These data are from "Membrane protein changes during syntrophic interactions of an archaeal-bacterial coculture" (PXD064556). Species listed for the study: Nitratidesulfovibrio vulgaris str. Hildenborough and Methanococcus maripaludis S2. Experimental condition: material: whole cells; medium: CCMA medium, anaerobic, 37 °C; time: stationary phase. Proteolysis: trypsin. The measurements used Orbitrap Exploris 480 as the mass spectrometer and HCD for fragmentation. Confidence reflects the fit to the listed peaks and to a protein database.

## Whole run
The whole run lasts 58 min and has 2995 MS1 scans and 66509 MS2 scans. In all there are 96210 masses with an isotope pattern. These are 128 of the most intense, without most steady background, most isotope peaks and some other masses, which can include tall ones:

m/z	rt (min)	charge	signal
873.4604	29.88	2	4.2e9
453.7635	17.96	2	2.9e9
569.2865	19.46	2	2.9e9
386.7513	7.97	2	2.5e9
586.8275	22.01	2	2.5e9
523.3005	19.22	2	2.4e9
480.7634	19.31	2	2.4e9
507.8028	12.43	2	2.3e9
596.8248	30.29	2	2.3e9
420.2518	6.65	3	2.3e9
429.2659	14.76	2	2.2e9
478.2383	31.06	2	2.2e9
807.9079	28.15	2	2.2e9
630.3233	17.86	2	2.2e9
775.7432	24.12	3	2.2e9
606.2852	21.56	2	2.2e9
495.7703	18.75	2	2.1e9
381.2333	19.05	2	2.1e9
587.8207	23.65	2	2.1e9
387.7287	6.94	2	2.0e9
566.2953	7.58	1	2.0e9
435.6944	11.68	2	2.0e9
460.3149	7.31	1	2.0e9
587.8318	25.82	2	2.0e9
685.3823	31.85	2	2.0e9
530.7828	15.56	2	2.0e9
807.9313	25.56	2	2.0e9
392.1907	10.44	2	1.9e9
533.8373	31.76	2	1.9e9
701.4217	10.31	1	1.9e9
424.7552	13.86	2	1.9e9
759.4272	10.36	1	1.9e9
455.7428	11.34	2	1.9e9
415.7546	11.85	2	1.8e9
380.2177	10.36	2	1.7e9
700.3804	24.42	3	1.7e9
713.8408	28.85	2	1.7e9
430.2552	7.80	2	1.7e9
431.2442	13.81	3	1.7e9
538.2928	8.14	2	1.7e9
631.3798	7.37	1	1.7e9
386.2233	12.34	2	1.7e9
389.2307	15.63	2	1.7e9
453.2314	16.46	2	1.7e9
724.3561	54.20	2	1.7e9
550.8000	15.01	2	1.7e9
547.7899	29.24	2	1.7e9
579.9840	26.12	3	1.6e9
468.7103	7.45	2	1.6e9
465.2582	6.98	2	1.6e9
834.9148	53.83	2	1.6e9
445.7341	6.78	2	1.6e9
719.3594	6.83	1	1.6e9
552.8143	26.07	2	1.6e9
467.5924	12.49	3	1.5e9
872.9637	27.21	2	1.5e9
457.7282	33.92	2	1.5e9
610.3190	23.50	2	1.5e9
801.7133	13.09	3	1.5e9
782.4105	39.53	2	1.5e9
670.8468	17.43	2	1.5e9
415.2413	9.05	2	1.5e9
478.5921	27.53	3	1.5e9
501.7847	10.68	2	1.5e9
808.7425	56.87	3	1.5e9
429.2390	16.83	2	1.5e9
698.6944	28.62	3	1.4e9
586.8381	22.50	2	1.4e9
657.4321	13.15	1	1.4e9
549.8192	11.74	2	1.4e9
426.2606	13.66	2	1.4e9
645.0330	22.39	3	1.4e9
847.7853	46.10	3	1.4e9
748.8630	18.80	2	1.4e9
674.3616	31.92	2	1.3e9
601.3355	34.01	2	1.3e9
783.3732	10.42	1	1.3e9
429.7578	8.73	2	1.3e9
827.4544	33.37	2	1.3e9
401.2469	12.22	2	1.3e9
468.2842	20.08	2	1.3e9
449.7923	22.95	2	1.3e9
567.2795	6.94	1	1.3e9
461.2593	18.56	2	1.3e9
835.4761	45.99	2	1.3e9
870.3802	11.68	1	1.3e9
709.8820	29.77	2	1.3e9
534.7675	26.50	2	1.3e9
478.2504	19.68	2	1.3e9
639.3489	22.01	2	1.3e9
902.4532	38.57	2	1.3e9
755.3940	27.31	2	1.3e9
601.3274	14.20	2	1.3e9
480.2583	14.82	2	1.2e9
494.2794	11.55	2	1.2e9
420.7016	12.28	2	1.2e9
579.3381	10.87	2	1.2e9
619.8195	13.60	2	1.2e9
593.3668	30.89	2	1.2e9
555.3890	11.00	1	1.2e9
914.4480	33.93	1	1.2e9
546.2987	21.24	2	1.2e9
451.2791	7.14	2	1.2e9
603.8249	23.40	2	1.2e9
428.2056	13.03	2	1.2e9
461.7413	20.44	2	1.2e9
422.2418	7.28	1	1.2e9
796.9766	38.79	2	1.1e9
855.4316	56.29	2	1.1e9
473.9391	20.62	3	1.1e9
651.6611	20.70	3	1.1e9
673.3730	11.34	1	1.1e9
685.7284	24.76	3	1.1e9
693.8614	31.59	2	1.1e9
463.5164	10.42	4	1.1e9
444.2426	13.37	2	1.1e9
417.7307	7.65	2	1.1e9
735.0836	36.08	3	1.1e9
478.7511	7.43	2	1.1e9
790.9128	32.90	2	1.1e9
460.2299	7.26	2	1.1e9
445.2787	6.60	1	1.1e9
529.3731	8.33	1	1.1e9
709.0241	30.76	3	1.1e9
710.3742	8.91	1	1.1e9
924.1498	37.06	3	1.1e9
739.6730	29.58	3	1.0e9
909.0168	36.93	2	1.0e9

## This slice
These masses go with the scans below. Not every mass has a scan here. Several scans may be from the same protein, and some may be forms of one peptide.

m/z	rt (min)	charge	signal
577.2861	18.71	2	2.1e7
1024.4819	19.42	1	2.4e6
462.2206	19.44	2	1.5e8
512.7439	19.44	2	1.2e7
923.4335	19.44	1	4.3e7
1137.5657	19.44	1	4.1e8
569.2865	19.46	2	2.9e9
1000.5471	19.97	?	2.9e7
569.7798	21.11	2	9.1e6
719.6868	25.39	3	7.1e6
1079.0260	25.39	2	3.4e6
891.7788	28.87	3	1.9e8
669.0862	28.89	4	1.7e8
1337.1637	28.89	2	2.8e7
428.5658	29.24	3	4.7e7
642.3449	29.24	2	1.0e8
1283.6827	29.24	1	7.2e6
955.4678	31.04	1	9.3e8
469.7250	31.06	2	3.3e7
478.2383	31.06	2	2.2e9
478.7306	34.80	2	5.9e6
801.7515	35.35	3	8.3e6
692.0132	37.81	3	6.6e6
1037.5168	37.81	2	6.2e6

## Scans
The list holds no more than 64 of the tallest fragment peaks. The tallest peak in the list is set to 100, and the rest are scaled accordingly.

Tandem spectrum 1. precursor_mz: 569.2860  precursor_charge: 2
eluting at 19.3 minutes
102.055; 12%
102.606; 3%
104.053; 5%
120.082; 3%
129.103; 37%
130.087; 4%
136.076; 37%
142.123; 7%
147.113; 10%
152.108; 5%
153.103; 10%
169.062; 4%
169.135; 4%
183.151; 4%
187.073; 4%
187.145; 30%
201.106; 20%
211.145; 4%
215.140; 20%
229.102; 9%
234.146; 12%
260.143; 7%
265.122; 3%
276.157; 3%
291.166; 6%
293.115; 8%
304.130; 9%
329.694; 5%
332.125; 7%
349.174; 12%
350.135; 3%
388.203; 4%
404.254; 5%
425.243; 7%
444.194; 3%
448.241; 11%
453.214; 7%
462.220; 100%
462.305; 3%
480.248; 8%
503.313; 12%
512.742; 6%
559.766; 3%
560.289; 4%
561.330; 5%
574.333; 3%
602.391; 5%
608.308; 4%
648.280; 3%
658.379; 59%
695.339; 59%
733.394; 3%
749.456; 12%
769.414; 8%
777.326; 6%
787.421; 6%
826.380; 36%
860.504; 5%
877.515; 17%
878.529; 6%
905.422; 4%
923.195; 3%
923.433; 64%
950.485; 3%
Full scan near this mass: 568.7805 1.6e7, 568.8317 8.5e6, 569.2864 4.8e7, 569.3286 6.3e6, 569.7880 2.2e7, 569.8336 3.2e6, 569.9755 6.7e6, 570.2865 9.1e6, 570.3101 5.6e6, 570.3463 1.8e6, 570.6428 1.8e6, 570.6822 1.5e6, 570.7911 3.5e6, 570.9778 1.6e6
Peak identities: 102.055: immonium E; 104.053: immonium M; 120.082: immonium F; 129.103: y1-18; 130.087: y1-17; 147.113: y1; 187.145: a2; 201.106: internal PM-28; 215.140: b2; 229.102: internal PM; 276.157: y2; 444.194: internal PMSQ; 453.214: y8-18^2+; 462.220: y8^2+; 480.248: y4; 512.742: y9^2+; 608.308: y5; 648.280: internal PMSQGF; 695.339: y6; 826.380: y7; 905.422: y8-18; 923.433: y8
ID: LTPMSQGFEK (prob. 0.99)
Protein: OmpA family protein (DVU_1422, Q72C62, Nitratidesulfovibrio vulgaris)
Looks chimeric with: MKQFVVISGK (2+, m/z 568.83): 260.143: b2; 291.166: y3; 388.203: b3; 404.254: y4; 602.391: y6; 749.456: y7; 877.515: y8

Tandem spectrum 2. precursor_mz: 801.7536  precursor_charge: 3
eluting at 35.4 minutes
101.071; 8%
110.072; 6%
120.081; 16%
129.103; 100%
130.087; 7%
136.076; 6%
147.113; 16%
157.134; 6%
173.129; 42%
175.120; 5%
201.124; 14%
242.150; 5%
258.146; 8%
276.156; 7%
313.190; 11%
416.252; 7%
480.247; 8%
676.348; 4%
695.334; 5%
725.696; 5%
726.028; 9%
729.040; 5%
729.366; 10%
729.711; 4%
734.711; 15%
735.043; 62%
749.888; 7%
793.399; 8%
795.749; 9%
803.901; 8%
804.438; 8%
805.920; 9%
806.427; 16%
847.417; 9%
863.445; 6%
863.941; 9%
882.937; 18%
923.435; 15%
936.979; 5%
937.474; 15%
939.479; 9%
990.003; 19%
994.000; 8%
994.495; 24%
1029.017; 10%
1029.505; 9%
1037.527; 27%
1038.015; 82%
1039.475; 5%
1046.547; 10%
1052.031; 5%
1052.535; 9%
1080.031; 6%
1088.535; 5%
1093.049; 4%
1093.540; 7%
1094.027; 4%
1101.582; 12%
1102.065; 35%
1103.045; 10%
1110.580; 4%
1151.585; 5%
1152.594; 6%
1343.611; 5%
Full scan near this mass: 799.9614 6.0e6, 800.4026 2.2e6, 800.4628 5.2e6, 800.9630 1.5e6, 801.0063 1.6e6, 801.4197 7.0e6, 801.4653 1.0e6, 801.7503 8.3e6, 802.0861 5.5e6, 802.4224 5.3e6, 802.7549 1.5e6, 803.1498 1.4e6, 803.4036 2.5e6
Peak identities: 101.071: immonium Q; 120.081: immonium F; 129.103: y1-18; 130.087: y1-17; 147.113: y1; 173.129: a2; 201.124: b2; 258.146: y2-18; 276.156: y2; 416.252: b4; 480.247: y4; 695.334: y6; 734.711: y19^3+; 735.043: y19^3+ 13C; 795.749: precursor-17^3+; 805.920: y14^2+; 806.427: y14^2+ 13C; 863.445: y15^2+; 863.941: y15^2+ 13C; 923.435: y8; 936.979: y16^2+; 937.474: y16^2+ 13C; 994.000: y17^2+; 994.495: y17^2+ 13C; 1029.017: y18-17^2+; 1037.527: y18^2+; 1052.535: b9; 1093.049: y19-17^2+; 1101.582: y19^2+
ID: SLKSNFDIFGRLTPMSQGFEK picked at isotope +1 (prob. 0.80); alternatively SLKSN[Deamidated]FDIFGRLTPMSQGFEK (prob. 0.20)
Protein: OmpA family protein (DVU_1422, Q72C62, Nitratidesulfovibrio vulgaris)

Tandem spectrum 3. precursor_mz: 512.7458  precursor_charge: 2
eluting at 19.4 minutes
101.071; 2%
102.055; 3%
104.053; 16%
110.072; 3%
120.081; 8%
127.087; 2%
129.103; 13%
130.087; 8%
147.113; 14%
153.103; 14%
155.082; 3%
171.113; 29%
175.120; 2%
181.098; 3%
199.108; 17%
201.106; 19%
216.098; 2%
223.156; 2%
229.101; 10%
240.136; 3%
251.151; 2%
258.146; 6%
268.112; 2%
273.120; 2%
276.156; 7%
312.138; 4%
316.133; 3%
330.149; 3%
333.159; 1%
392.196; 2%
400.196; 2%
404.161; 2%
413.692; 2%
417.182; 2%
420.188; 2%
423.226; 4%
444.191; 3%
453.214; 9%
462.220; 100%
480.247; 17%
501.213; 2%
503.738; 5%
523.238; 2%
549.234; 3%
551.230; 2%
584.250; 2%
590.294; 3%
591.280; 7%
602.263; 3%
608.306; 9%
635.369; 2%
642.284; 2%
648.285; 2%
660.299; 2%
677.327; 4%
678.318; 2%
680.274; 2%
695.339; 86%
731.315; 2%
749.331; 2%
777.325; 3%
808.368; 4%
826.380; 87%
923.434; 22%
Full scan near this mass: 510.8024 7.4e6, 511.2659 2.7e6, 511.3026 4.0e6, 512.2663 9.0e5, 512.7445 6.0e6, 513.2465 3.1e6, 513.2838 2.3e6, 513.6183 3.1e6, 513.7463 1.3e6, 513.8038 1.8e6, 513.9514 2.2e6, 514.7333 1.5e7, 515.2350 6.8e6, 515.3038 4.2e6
Compared with scan 1, the neutral mass is about 113.08 Da lighter. The two peak together, so the shorter may have broken off the longer in the ion source. The peaks in common include that scan's y1, y2, y4, y5, y6, y7, y8 and y8^2+.
Peak identities: 101.071: immonium Q; 102.055: immonium E; 104.053: immonium M; 120.081: immonium F; 129.103: y1-18; 130.087: y1-17; 147.113: y1; 171.113: a2; 181.098: b2-18; 199.108: b2; 201.106: internal PM-28; 216.098: internal SQ; 229.101: internal PM; 258.146: y2-18; 273.120: internal SQG; 276.156: y2; 312.138: b3-18; 316.133: internal PMS; 330.149: b3; 333.159: internal QGF; 404.161: internal MSQG; 413.692: y7^2+; 417.182: b4; 420.188: internal SQGF; 423.226: y3; 444.191: internal PMSQ; 453.214: y8-18^2+; 462.220: y8^2+; 480.247: y4; 501.213: internal PMSQG; 503.738: precursor-18^2+; 584.250: b6-18; 590.294: y5-18; 591.280: y5-17; 602.263: b6; 608.306: y5; 648.285: internal PMSQGF; 677.327: y6-18; 678.318: y6-17; 695.339: y6; 731.315: b7-18; 749.331: b7; 808.368: y7-18; 826.380: y7; 923.434: y8
ID: TPMSQGFEK (prob. 0.99)
Protein: OmpA family protein (DVU_1422, Q72C62, Nitratidesulfovibrio vulgaris)

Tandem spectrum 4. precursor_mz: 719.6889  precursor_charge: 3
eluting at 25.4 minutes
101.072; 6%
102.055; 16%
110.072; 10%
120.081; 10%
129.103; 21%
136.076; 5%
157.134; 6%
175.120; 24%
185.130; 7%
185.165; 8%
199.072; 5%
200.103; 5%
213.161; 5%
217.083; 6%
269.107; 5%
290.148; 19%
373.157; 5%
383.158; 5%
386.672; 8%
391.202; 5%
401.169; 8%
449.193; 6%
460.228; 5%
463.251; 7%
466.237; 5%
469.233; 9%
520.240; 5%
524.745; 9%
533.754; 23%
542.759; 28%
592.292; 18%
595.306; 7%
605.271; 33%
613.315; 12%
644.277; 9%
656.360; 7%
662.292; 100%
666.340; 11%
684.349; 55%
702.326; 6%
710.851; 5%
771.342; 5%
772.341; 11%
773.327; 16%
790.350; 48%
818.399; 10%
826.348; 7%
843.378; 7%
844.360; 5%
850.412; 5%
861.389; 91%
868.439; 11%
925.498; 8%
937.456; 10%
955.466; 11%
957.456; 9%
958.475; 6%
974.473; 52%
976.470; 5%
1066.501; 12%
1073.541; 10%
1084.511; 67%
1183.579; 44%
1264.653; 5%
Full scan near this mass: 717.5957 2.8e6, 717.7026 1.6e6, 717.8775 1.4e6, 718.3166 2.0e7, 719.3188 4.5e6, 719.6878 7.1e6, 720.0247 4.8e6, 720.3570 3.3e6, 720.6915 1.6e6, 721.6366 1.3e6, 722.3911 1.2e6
Peak identities: 101.072: immonium Q; 102.055: immonium E; 110.072: immonium H; 120.081: immonium F; 157.134: internal IA-28; 175.120: y1; 185.130: internal IA; 185.165: internal VI-28; 199.072: internal SE-18; 200.103: internal AQ; 213.161: internal VI; 217.083: internal SE; 290.148: y2; 386.672: y6-18^2+; 391.202: b8^2+; 401.169: internal PSSE; 469.233: b10-18^2+; 533.754: b11-18^2+; 542.759: b11^2+; 592.292: b12^2+; 595.306: b6-18; 605.271: y4; 613.315: b6; 644.277: y5-18; 662.292: y5; 666.340: b7-18; 684.349: b7; 772.341: y6-18; 773.327: y6-17; 790.350: y6; 843.378: y7-18; 844.360: y7-17; 861.389: y7; 868.439: b9; 937.456: b10-18; 955.466: b10; 974.473: y8; 1066.501: b11-18; 1073.541: y9; 1084.511: b11; 1183.579: b12
ID: GGLHTFAPSSEVIAQGPW[Dioxidation]DR (prob. 0.90)
Protein: OmpA family protein (DVU_1422, Q72C62, Nitratidesulfovibrio vulgaris)

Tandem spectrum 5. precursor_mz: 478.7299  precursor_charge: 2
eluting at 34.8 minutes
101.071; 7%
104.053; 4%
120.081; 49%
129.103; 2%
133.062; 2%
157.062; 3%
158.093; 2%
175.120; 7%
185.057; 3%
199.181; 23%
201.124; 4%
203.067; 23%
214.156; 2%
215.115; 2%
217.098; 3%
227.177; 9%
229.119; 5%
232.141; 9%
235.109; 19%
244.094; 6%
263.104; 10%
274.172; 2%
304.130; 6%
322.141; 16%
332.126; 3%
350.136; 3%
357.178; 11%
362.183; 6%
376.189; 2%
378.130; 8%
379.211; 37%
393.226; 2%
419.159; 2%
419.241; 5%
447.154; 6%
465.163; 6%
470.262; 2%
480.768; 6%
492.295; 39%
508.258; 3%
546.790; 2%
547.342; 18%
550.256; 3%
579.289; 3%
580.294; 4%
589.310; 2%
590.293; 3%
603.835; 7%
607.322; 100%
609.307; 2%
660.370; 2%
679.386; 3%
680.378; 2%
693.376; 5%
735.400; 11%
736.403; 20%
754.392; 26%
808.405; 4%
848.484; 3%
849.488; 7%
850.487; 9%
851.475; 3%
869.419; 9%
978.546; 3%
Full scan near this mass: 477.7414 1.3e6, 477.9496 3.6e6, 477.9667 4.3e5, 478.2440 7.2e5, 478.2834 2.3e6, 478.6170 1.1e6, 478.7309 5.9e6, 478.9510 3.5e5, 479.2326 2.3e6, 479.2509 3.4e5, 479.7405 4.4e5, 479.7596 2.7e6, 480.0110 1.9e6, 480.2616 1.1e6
Peak identities: 120.081: immonium F; 158.093: y1-17; 175.120: y1; 185.057: b2-18; 201.124: internal DI-28; 203.067: b2; 215.115: y2-17; 229.119: internal DI; 232.141: y2; 235.109: internal N[Deamidated]F-28; 263.104: internal N[Deamidated]F; 322.141: a3; 332.126: b3-18; 350.136: b3; 362.183: y3-17; 376.189: internal FDI; 378.130: internal N[Deamidated]FD; 379.211: y3; 447.154: b4-18; 465.163: b4; 492.295: y4; 589.310: y5-18; 590.293: y5-17; 607.322: y5; 754.392: y6; 869.419: y7
ID: SN[Deamidated]FDIFGR (prob. 0.99)
Protein: OmpA family protein (DVU_1422, Q72C62, Nitratidesulfovibrio vulgaris)

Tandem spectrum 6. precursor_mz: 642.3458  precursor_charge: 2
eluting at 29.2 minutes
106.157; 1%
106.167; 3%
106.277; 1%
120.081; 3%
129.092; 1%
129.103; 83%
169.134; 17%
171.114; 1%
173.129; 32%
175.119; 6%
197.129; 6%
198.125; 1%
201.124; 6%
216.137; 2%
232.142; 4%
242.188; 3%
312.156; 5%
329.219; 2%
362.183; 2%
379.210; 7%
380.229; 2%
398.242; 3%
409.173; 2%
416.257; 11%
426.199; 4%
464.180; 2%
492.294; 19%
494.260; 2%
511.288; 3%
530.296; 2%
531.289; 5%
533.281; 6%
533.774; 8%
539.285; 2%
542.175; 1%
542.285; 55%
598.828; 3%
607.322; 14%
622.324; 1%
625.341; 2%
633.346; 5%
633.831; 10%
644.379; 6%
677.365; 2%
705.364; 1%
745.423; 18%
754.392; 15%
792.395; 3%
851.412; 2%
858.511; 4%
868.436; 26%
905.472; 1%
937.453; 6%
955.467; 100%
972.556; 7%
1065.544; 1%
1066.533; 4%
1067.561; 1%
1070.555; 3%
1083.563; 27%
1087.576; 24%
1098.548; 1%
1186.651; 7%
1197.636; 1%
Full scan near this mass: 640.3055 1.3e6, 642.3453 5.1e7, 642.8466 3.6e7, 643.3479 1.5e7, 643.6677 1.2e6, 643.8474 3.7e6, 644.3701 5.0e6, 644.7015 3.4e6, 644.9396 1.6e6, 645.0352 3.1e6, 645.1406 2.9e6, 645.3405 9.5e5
Compared with scan 5, this peptide measures about 327.23 Da heavier. Shared peaks include that scan's y1, y2, y3, y4, y5 and y6. Shifted by that mass: scan 5's b2 to 530.296 (b5 here), b3 to 677.365 (b6 here), b4 to 792.395 (b7 here).
Peak identities: 120.081: immonium F; 173.129: a2; 175.119: y1; 198.125: internal KS-18; 201.124: b2; 216.137: internal KS; 232.142: y2; 242.188: internal LK; 329.219: b3; 362.183: y3-17; 379.210: y3; 398.242: b4-18; 464.180: internal SNFD; 492.294: y4; 530.296: b5; 533.281: y9-18^2+; 533.774: y9-17^2+; 542.285: y9^2+; 598.828: y10^2+; 607.322: y5; 633.831: precursor-17^2+; 677.365: b6; 754.392: y6; 792.395: b7; 851.412: y7-17; 868.436: y7; 905.472: b8; 937.453: y8-18; 955.467: y8; 1065.544: y9-18; 1066.533: y9-17; 1083.563: y9
ID: SLKSNFDIFGR (prob. 0.99)
Protein: OmpA family protein (DVU_1422, Q72C62, Nitratidesulfovibrio vulgaris)

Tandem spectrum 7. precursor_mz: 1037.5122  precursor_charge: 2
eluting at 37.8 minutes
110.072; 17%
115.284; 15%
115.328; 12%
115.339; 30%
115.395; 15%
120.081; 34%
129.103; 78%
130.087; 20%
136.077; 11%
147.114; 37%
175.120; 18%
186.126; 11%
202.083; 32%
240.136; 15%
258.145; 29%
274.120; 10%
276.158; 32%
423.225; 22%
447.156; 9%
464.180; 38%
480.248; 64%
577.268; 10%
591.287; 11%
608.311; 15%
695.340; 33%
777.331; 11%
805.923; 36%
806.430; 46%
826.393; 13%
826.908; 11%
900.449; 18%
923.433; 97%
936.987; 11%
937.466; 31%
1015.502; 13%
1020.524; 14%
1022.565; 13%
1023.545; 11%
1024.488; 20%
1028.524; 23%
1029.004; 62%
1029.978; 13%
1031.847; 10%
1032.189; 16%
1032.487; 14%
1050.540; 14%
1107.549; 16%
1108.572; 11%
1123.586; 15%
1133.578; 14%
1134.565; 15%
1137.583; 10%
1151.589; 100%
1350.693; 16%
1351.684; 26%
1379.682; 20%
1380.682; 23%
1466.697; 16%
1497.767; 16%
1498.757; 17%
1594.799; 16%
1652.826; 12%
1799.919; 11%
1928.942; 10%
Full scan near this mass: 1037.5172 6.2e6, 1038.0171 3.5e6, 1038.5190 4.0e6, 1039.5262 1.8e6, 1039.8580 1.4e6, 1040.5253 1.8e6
Relative to scan 1, the neutral mass is about 936.45 Da heavier. Recurring here: that scan's y1, y2, y4, y5, y6 and y8. Moved by the same mass: that scan's b2 to 1151.589 (b10 here).
Peak identities: 120.081: immonium F; 129.103: y1-18; 130.087: y1-17; 147.114: y1; 202.083: b2; 258.145: y2-18; 276.158: y2; 423.225: y3; 447.156: b4-17; 464.180: b4; 480.248: y4; 577.268: b5; 591.287: y5-17; 608.311: y5; 695.340: y6; 805.923: y14^2+; 806.430: y14^2+ 13C; 826.393: b15^2+; 923.433: y8; 936.987: y16^2+; 937.466: b8; 1024.488: y9; 1028.524: precursor-18^2+; 1029.004: precursor-17^2+; 1050.540: b9; 1133.578: b10-18; 1134.565: b10-17; 1137.583: y10; 1151.589: b10; 1350.693: y12; 1351.684: a12; 1379.682: b12; 1380.682: b12 13C; 1466.697: b13; 1497.767: y13; 1594.799: b14
ID: SNFDIFGRLTPMSQGFEK (prob. 0.99)
Protein: OmpA family protein (DVU_1422, Q72C62, Nitratidesulfovibrio vulgaris)

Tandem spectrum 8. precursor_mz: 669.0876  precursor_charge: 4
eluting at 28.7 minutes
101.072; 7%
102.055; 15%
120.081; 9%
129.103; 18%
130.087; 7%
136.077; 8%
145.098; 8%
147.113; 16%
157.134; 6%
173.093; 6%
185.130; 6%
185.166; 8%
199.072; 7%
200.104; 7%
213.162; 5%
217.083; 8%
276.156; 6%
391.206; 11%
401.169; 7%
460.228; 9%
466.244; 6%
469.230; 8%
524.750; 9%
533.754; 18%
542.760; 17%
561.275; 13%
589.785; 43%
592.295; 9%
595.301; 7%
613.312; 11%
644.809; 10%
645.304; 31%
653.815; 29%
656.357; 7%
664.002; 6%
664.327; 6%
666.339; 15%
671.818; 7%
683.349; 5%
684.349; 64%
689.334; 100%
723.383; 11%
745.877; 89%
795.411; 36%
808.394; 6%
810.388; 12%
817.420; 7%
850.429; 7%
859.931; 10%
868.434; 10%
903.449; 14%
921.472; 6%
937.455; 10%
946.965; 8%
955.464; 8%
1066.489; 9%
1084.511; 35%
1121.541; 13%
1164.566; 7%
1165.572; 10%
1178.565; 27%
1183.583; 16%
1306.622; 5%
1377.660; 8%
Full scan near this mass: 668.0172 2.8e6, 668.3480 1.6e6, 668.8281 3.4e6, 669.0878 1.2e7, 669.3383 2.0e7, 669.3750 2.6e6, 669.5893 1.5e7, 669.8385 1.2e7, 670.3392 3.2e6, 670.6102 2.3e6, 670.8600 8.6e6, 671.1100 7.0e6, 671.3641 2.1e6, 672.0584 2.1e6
Compared with scan 4, this peptide measures about 516.28 Da heavier. The peaks in common include scan 4's b7, b8^2+, b9, b10, b11, b11^2+, b12 and b12^2+. Shifted by that mass: scan 4's y4 to 1121.541 (y9 here), y5 to 1178.565 (y10 here), y6 to 1306.622 (y11 here), y7 to 1377.660 (y12 here).
Peak identities: 101.072: immonium Q; 102.055: immonium E; 120.081: immonium F; 129.103: y1-18; 130.087: y1-17; 136.077: immonium Y; 147.113: y1; 157.134: internal IA-28; 185.130: internal IA; 185.166: internal VI-28; 199.072: internal SE-18; 200.104: internal AQ; 213.162: internal VI; 217.083: internal SE; 276.156: y2; 391.206: b8^2+; 401.169: internal PSSE; 466.244: b5; 469.230: b10-18^2+; 533.754: b11-18^2+; 542.760: b11^2+; 561.275: y9^2+; 589.785: y10^2+; 592.295: b12^2+; 595.301: b6-18; 613.312: b6; 644.809: y11-18^2+; 645.304: y11-17^2+; 653.815: y11^2+; 656.357: a7; 664.002: y18^3+; 666.339: b7-18; 684.349: b7; 689.334: y12^2+; 723.383: y6; 745.877: y13^2+; 795.411: y14^2+; 850.429: b9-18; 859.931: y15^2+; 868.434: b9; 903.449: y16^2+; 937.455: b10-18; 946.965: y17^2+; 955.464: b10; 1084.511: b11; 1121.541: y9; 1165.572: b12-18; 1178.565: y10; 1183.583: b12; 1306.622: y11; 1377.660: y12
ID: GGLHTFAPSSEVIAQGPWDRAGYEK (prob. 0.99)
Protein: OmpA family protein (DVU_1422, Q72C62, Nitratidesulfovibrio vulgaris)

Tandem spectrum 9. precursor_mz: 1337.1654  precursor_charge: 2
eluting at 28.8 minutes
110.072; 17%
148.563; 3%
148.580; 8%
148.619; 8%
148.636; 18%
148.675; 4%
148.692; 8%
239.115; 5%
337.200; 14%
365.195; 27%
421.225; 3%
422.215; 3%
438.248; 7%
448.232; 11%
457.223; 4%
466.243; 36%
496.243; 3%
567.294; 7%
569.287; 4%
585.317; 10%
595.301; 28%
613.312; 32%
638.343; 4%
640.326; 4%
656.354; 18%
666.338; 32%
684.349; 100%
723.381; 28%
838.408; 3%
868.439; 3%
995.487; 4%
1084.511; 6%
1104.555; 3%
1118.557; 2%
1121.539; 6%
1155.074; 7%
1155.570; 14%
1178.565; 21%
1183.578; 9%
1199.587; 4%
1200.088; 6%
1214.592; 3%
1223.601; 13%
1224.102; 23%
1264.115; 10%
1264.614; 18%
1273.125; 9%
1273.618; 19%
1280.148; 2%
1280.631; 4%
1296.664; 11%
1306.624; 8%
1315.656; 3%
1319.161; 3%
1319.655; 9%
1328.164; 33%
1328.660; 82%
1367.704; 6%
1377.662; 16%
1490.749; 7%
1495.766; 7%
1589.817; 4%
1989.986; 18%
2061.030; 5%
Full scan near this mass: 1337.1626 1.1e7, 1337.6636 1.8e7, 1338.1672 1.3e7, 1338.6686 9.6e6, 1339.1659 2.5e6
Same neutral mass as scan 8, at another charge and at about the same time. Shared peaks include that scan's b9, b11, b12, y6, y9, y10, y11 and y12.
Peak identities: 110.072: immonium H; 239.115: internal HT; 337.200: a4; 365.195: b4; 438.248: a5; 448.232: b5-18; 457.223: internal HTFA; 466.243: b5; 496.243: y4; 585.317: a6; 595.301: b6-18; 613.312: b6; 656.354: a7; 666.338: b7-18; 684.349: b7; 723.381: y6; 838.408: y7; 868.439: b9; 995.487: y18^2+; 1084.511: b11; 1104.555: y20^2+; 1121.539: y9; 1155.074: y21^2+; 1155.570: y21^2+ 13C; 1178.565: y10; 1183.578: b12; 1199.587: b23^2+; 1200.088: b23^2+ 13C; 1214.592: y22-18^2+; 1223.601: y22^2+; 1224.102: y22^2+ 13C; 1264.115: b24^2+; 1264.614: b24^2+ 13C; 1280.148: y23^2+; 1296.664: b13; 1306.624: y11; 1328.164: precursor-18^2+; 1328.660: precursor-17^2+; 1367.704: b14; 1377.662: y12; 1490.749: y13; 1495.766: b15; 1589.817: y14; 1989.986: y18; 2061.030: y19
ID: GGLHTFAPSSEVIAQGPWDRAGYEK (prob. 0.99)
Protein: OmpA family protein (DVU_1422, Q72C62, Nitratidesulfovibrio vulgaris)

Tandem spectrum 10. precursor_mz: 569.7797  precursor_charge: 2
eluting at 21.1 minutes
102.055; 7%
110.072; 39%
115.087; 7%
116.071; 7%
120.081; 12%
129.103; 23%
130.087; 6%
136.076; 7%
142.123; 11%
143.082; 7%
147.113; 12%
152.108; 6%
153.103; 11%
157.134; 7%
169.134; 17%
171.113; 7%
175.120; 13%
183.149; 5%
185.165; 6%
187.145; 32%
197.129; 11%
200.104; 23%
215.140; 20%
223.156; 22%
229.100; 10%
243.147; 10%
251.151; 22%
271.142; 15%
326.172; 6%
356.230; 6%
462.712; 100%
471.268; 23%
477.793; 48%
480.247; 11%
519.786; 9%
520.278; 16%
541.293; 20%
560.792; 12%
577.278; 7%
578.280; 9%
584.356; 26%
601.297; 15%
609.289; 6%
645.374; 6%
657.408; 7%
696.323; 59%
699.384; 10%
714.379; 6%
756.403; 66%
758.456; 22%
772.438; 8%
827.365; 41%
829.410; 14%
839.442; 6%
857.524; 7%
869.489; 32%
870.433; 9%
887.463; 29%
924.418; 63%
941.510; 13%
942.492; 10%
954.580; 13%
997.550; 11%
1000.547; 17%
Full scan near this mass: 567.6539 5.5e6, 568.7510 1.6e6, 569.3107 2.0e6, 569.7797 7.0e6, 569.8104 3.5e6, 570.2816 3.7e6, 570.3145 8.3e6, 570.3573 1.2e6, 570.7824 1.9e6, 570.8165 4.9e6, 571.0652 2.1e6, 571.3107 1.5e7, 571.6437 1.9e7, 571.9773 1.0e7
Compared with scan 1, this peptide measures about 0.99 Da heavier. Shared peaks include that scan's b2, y1 and y4. Shifted by that mass, divided by the ion's charge: that scan's y5 to 609.289, y6 to 696.323, y7 to 827.365, y8 to 924.418, y8^2+ to 462.712.
Peak identities: 102.055: immonium E; 120.081: immonium F; 129.103: y1-18; 130.087: y1-17; 147.113: y1; 187.145: a2; 197.129: b2-18; 215.140: b2; 462.712: y8^2+; 480.247: y4; 609.289: y5; 696.323: y6; 827.365: y7; 924.418: y8
ID: LTPMSQ[Deamidated]GFEK (prob. 0.99)
Protein: OmpA family protein (DVU_1422, Q72C62, Nitratidesulfovibrio vulgaris)

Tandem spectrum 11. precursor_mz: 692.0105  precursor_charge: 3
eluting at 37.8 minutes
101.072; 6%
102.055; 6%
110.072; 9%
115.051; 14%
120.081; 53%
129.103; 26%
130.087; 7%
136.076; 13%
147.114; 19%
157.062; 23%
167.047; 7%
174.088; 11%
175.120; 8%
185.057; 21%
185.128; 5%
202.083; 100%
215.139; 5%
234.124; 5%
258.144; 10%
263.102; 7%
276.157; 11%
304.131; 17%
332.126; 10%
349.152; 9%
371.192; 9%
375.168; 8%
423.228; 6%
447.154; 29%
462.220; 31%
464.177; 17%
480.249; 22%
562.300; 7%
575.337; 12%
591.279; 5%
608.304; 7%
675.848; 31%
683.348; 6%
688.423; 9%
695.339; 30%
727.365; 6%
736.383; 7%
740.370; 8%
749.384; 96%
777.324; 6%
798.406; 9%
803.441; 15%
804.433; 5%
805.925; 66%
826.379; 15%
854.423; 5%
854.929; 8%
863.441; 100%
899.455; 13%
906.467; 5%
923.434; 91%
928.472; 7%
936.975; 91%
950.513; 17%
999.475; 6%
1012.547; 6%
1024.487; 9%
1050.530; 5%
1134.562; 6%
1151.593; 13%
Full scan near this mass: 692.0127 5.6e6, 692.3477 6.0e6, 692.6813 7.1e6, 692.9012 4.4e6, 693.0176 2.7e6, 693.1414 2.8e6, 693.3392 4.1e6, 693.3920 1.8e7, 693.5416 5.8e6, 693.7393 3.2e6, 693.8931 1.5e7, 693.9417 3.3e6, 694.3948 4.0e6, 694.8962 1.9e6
The same neutral mass as scan 7, at another charge and at about the same time. Recurring here: scan 7's y3, y4, y5, y6, y8, y9, y14^2+ and y16^2+.
Peak identities: 101.072: immonium Q; 102.055: immonium E; 120.081: immonium F; 129.103: y1-18; 130.087: y1-17; 147.114: y1; 174.088: a2; 185.057: b2-17; 202.083: b2; 215.139: internal LT; 258.144: y2-18; 263.102: internal FD; 276.157: y2; 332.126: b3-17; 349.152: b3; 423.228: y3; 447.154: b4-17; 462.220: y8^2+; 464.177: b4; 480.249: y4; 591.279: y5-17; 608.304: y5; 675.848: y12^2+; 695.339: y6; 740.370: y13-18^2+; 749.384: y13^2+; 805.925: y14^2+; 826.379: y7; 854.929: y15-17^2+; 863.441: y15^2+; 923.434: y8; 936.975: y16^2+; 1024.487: y9; 1134.562: b10-17; 1151.593: b10
ID: SNFDIFGRLTPMSQGFEK (prob. 0.99)
Protein: OmpA family protein (DVU_1422, Q72C62, Nitratidesulfovibrio vulgaris)

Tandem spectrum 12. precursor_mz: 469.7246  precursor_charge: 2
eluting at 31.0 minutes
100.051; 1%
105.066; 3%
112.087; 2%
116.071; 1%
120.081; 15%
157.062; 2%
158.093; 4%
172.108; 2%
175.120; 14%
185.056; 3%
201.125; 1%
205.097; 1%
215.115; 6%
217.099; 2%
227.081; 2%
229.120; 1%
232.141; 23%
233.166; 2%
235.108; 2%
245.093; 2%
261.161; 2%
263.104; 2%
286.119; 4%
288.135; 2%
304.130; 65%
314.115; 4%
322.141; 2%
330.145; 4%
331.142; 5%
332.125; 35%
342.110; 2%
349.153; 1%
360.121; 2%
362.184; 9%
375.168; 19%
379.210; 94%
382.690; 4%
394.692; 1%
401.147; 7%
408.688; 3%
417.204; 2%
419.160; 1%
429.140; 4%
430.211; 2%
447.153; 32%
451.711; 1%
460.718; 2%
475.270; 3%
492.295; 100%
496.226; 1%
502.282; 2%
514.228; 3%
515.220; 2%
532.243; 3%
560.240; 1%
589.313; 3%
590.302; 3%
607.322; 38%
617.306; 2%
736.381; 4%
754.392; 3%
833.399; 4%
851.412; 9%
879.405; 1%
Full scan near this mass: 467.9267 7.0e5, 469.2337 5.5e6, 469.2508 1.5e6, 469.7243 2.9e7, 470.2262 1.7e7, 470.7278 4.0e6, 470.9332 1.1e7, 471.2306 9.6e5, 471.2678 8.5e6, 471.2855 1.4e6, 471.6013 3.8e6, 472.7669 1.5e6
Relative to scan 5, this peptide measures about 18.01 Da lighter. The peaks in common include that scan's y1, y2, y3, y4, y5 and y6. Shifted by that mass: scan 5's b2 to 185.056, b3 to 332.125, b4 to 447.153, y7 to 851.412.
Peak identities: 112.087: immonium R-17; 120.081: immonium F; 157.062: a2; 158.093: y1-17; 175.120: y1; 185.056: b2; 201.125: internal DI-28; 205.097: internal FG; 215.115: y2-17; 217.099: internal N[Ammonia-loss]F-28; 229.120: internal DI; 232.141: y2; 233.166: internal IF-28; 235.108: internal FD-28; 245.093: internal N[Ammonia-loss]F; 261.161: internal IF; 263.104: internal FD; 304.130: a3; 314.115: b3-18; 332.125: b3; 360.121: internal N[Ammonia-loss]FD; 362.184: y3-17; 379.210: y3; 417.204: y7-18^2+; 419.160: a4; 429.140: b4-18; 447.153: b4; 460.718: precursor-18^2+; 475.270: y4-17; 492.295: y4; 532.243: a5; 560.240: b5; 589.313: y5-18; 590.302: y5-17; 607.322: y5; 736.381: y6-18; 754.392: y6; 833.399: y7-18; 851.412: y7
ID: SN[Ammonia-loss]FDIFGR (prob. 0.75)
Protein: OmpA family protein (DVU_1422, Q72C62, Nitratidesulfovibrio vulgaris), if the peptide is right

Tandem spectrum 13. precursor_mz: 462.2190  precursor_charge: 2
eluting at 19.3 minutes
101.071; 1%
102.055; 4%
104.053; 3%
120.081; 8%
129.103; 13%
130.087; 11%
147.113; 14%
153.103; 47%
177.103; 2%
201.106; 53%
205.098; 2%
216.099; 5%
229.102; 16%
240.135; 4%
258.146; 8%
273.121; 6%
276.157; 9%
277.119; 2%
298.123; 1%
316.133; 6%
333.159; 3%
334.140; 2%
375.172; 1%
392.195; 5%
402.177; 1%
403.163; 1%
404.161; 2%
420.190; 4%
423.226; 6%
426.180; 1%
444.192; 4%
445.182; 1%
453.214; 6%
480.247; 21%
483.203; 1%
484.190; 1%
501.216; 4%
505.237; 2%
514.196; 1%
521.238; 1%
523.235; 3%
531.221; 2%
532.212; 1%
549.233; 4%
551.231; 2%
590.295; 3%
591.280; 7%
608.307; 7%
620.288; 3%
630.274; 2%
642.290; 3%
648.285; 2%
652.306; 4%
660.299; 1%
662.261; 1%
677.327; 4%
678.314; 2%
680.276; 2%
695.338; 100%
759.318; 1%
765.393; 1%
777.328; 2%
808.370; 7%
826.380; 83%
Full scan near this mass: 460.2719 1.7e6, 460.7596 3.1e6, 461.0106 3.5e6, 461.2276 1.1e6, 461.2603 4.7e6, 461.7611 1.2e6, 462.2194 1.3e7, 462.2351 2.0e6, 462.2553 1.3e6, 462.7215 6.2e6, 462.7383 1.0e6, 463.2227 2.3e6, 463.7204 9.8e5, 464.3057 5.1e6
Against scan 3, this peptide measures about 101.05 Da lighter. The two peak together, so the shorter may have broken off the longer in the ion source. Recurring here: that scan's y1, y2, y3, y4, y5, y6 and y7. Moved by the same mass: that scan's b3 to 229.102 (b2 here), b4 to 316.133 (b3 here), b6 to 501.216 (b5 here), b7 to 648.285 (b6 here).
Peak identities: 101.071: immonium Q; 102.055: immonium E; 104.053: immonium M; 120.081: immonium F; 129.103: y1-18; 130.087: y1-17; 147.113: y1; 177.103: internal GF-28; 201.106: a2; 205.098: internal GF; 216.099: internal SQ; 229.102: b2; 258.146: y2-18; 273.121: internal SQG; 276.157: y2; 277.119: internal FE; 298.123: b3-18; 316.133: b3; 333.159: internal QGF; 334.140: internal GFE; 404.161: internal MSQG; 420.190: internal SQGF; 423.226: y3; 426.180: b4-18; 444.192: b4; 453.214: precursor-18^2+; 480.247: y4; 483.203: b5-18; 484.190: b5-17; 501.216: b5; 590.295: y5-18; 591.280: y5-17; 608.307: y5; 620.288: a6; 630.274: b6-18; 648.285: b6; 677.327: y6-18; 678.314: y6-17; 695.338: y6; 759.318: b7-18; 777.328: b7; 808.370: y7-18; 826.380: y7
ID: PMSQGFEK (prob. 0.99)
Protein: OmpA family protein (DVU_1422, Q72C62, Nitratidesulfovibrio vulgaris)

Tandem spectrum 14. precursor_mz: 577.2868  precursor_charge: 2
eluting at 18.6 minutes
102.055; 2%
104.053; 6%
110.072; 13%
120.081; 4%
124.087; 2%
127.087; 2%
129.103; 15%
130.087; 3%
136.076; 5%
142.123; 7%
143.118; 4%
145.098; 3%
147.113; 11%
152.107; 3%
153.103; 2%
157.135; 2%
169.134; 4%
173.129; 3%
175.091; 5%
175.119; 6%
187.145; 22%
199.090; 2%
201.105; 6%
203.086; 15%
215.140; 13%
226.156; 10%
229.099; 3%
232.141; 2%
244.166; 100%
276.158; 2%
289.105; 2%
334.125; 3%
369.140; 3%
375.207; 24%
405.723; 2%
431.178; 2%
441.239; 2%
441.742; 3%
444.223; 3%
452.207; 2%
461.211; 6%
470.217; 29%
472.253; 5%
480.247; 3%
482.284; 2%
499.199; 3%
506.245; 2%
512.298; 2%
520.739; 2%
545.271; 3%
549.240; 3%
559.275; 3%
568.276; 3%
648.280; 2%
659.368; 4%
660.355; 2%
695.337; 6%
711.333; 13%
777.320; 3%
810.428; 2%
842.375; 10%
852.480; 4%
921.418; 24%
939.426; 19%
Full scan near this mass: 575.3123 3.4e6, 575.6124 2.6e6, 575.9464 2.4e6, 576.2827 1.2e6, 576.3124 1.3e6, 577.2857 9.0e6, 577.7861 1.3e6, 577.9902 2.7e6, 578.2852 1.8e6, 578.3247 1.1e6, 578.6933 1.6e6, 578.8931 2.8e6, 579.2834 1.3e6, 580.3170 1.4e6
Against scan 1, the neutral mass is about 16.00 Da heavier. Shared peaks include scan 1's b2, y1, y2, y4 and y6. Moved by the same mass, divided by the ion's charge: that scan's y7 to 842.375, y8 to 939.426, y8^2+ to 470.217, y9^2+ to 520.739.
Peak identities: 102.055: immonium E; 104.053: immonium M; 120.081: immonium F; 129.103: y1-18; 130.087: y1-17; 147.113: y1; 187.145: a2; 215.140: b2; 276.158: y2; 461.211: y8-18^2+; 470.217: y8^2+; 480.247: y4; 520.739: y9^2+; 568.276: precursor-18^2+; 695.337: y6; 842.375: y7; 921.418: y8-18; 939.426: y8
ID: LTPM[Oxidation]SQGFEK (prob. 0.99)
Protein: OmpA family protein (DVU_1422, Q72C62, Nitratidesulfovibrio vulgaris)

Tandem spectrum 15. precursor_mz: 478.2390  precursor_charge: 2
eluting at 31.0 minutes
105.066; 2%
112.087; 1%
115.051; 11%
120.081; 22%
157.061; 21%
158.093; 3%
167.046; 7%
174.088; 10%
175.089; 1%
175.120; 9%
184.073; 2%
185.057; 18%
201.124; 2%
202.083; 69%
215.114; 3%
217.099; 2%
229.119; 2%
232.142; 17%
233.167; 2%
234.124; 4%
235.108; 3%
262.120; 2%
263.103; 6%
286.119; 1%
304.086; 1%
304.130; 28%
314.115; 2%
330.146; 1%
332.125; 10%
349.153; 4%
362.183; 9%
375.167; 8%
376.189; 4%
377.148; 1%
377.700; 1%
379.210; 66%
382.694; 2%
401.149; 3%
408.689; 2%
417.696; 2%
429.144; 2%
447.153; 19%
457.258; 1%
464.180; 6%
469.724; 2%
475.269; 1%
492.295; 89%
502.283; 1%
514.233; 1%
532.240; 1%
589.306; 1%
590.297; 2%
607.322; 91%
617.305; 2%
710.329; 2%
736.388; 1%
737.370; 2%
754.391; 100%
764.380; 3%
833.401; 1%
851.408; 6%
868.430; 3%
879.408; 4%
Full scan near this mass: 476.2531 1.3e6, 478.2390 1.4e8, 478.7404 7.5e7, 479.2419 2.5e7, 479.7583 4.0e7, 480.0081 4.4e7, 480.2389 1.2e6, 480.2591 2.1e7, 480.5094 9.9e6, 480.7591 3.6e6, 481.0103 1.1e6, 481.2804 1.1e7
Compared with scan 5, the neutral mass is about 0.98 Da lighter. The peaks in common include scan 5's y1, y2, y3, y4, y5 and y6. Shifted by that mass: that scan's b2 to 202.083, b3 to 349.153, b4 to 464.180, y7 to 868.430.
Peak identities: 112.087: immonium R-17; 120.081: immonium F; 158.093: y1-17; 174.088: a2; 175.089: a2 13C; 175.120: y1; 184.073: b2-18; 185.057: b2-17; 201.124: internal DI-28; 202.083: b2; 215.114: y2-17; 229.119: internal DI; 232.142: y2; 234.124: internal NF-28; 235.108: internal FD-28; 262.120: internal NF; 263.103: internal FD; 332.125: b3-17; 349.153: b3; 362.183: y3-17; 376.189: internal FDI; 377.148: internal NFD; 377.700: y6^2+; 379.210: y3; 447.153: b4-17; 464.180: b4; 469.724: precursor-17^2+; 475.269: y4-17; 492.295: y4; 589.306: y5-18; 590.297: y5-17; 607.322: y5; 736.388: y6-18; 737.370: y6-17; 754.391: y6; 851.408: y7-17; 868.430: y7
ID: SNFDIFGR (prob. 0.99)
Protein: OmpA family protein (DVU_1422, Q72C62, Nitratidesulfovibrio vulgaris)

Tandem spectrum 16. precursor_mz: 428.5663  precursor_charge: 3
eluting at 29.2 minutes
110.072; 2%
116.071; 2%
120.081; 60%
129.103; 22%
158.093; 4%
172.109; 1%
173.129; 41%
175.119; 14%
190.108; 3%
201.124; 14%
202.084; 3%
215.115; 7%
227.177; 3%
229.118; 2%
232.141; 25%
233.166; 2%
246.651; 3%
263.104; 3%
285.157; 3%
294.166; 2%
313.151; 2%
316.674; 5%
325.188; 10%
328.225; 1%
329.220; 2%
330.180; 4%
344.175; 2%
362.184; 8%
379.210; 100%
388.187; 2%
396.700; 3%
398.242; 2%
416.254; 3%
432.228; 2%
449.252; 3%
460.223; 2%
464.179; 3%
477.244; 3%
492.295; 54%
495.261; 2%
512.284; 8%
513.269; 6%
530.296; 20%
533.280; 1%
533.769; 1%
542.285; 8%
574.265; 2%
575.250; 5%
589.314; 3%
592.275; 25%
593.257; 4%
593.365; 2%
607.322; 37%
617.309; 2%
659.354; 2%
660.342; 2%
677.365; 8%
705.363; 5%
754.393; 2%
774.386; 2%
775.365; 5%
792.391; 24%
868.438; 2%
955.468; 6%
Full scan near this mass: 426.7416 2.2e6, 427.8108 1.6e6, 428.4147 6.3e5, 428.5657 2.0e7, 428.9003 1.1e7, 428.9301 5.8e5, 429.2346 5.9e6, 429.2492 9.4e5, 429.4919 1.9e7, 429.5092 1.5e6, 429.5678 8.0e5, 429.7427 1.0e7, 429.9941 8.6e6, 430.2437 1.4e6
Same neutral mass as scan 6, in a different charge state and at about the same time. Recurring here: scan 6's y2, y3, y4, y5, y6, y7, y8 and y9^2+.
Peak identities: 120.081: immonium F; 158.093: y1-17; 173.129: a2; 175.119: y1; 190.108: y3^2+; 201.124: b2; 202.084: internal SN; 215.115: y2-17; 229.118: internal DI; 232.141: y2; 246.651: y4^2+; 263.104: internal FD; 329.220: b3; 330.180: b6-18^2+; 362.184: y3-17; 379.210: y3; 388.187: b7-17^2+; 396.700: b7^2+; 398.242: b4-18; 416.254: b4; 464.179: internal SNFD; 477.244: internal KSNF; 492.295: y4; 512.284: b5-18; 513.269: b5-17; 530.296: b5; 533.280: y9-18^2+; 533.769: y9-17^2+; 542.285: y9^2+; 589.314: y5-18; 607.322: y5; 659.354: b6-18; 660.342: b6-17; 677.365: b6; 754.393: y6; 774.386: b7-18; 775.365: b7-17; 792.391: b7; 868.438: y7; 955.468: y8
ID: SLKSNFDIFGR (prob. 0.99)
Protein: OmpA family protein (DVU_1422, Q72C62, Nitratidesulfovibrio vulgaris)

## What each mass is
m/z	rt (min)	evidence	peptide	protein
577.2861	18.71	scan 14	LTPM[Oxidation]SQGFEK	OmpA family protein (Q72C62)
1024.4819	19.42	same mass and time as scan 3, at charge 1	TPMSQGFEK	OmpA family protein (Q72C62)
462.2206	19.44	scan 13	PMSQGFEK	OmpA family protein (Q72C62)
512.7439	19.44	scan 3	TPMSQGFEK	OmpA family protein (Q72C62)
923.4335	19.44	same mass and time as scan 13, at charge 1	PMSQGFEK	OmpA family protein (Q72C62)
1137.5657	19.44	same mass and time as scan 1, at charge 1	LTPMSQGFEK	OmpA family protein (Q72C62)
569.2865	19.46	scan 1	LTPMSQGFEK	OmpA family protein (Q72C62)
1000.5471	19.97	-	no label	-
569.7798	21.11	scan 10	LTPMSQ[Deamidated]GFEK	OmpA family protein (Q72C62)
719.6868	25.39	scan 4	GGLHTFAPSSEVIAQGPW[Dioxidation]DR	OmpA family protein (Q72C62)
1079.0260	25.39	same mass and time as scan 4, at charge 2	GGLHTFAPSSEVIAQGPW[Dioxidation]DR	OmpA family protein (Q72C62)
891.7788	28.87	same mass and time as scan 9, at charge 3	GGLHTFAPSSEVIAQGPWDRAGYEK	OmpA family protein (Q72C62)
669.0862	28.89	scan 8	GGLHTFAPSSEVIAQGPWDRAGYEK	OmpA family protein (Q72C62)
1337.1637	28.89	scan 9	GGLHTFAPSSEVIAQGPWDRAGYEK	OmpA family protein (Q72C62)
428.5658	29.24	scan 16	SLKSNFDIFGR	OmpA family protein (Q72C62)
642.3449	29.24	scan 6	SLKSNFDIFGR	OmpA family protein (Q72C62)
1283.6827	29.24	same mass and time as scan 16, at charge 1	SLKSNFDIFGR	OmpA family protein (Q72C62)
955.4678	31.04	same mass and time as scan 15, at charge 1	SNFDIFGR	OmpA family protein (Q72C62)
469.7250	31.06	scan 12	SN[Ammonia-loss]FDIFGR (uncertain)	OmpA family protein (Q72C62), if the peptide is right
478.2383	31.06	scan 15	SNFDIFGR	OmpA family protein (Q72C62)
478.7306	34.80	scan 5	SN[Deamidated]FDIFGR	OmpA family protein (Q72C62)
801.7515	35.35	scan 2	SLKSNFDIFGRLTPMSQGFEK picked at isotope +1 (uncertain)	OmpA family protein (Q72C62)
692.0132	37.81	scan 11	SNFDIFGRLTPMSQGFEK	OmpA family protein (Q72C62)
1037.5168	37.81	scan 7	SNFDIFGRLTPMSQGFEK	OmpA family protein (Q72C62)

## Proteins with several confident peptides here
- Scans 1, 2, 3, 4, 5, 6, 7, 8, 9, 10, 11, 13, 14, 15 and 16: 9 peptides of OmpA family protein (DVU_1422, Q72C62, Nitratidesulfovibrio vulgaris). These scans cover residues 93-117 and 121-141 of its 357 residues. Scan 12 may belong here too.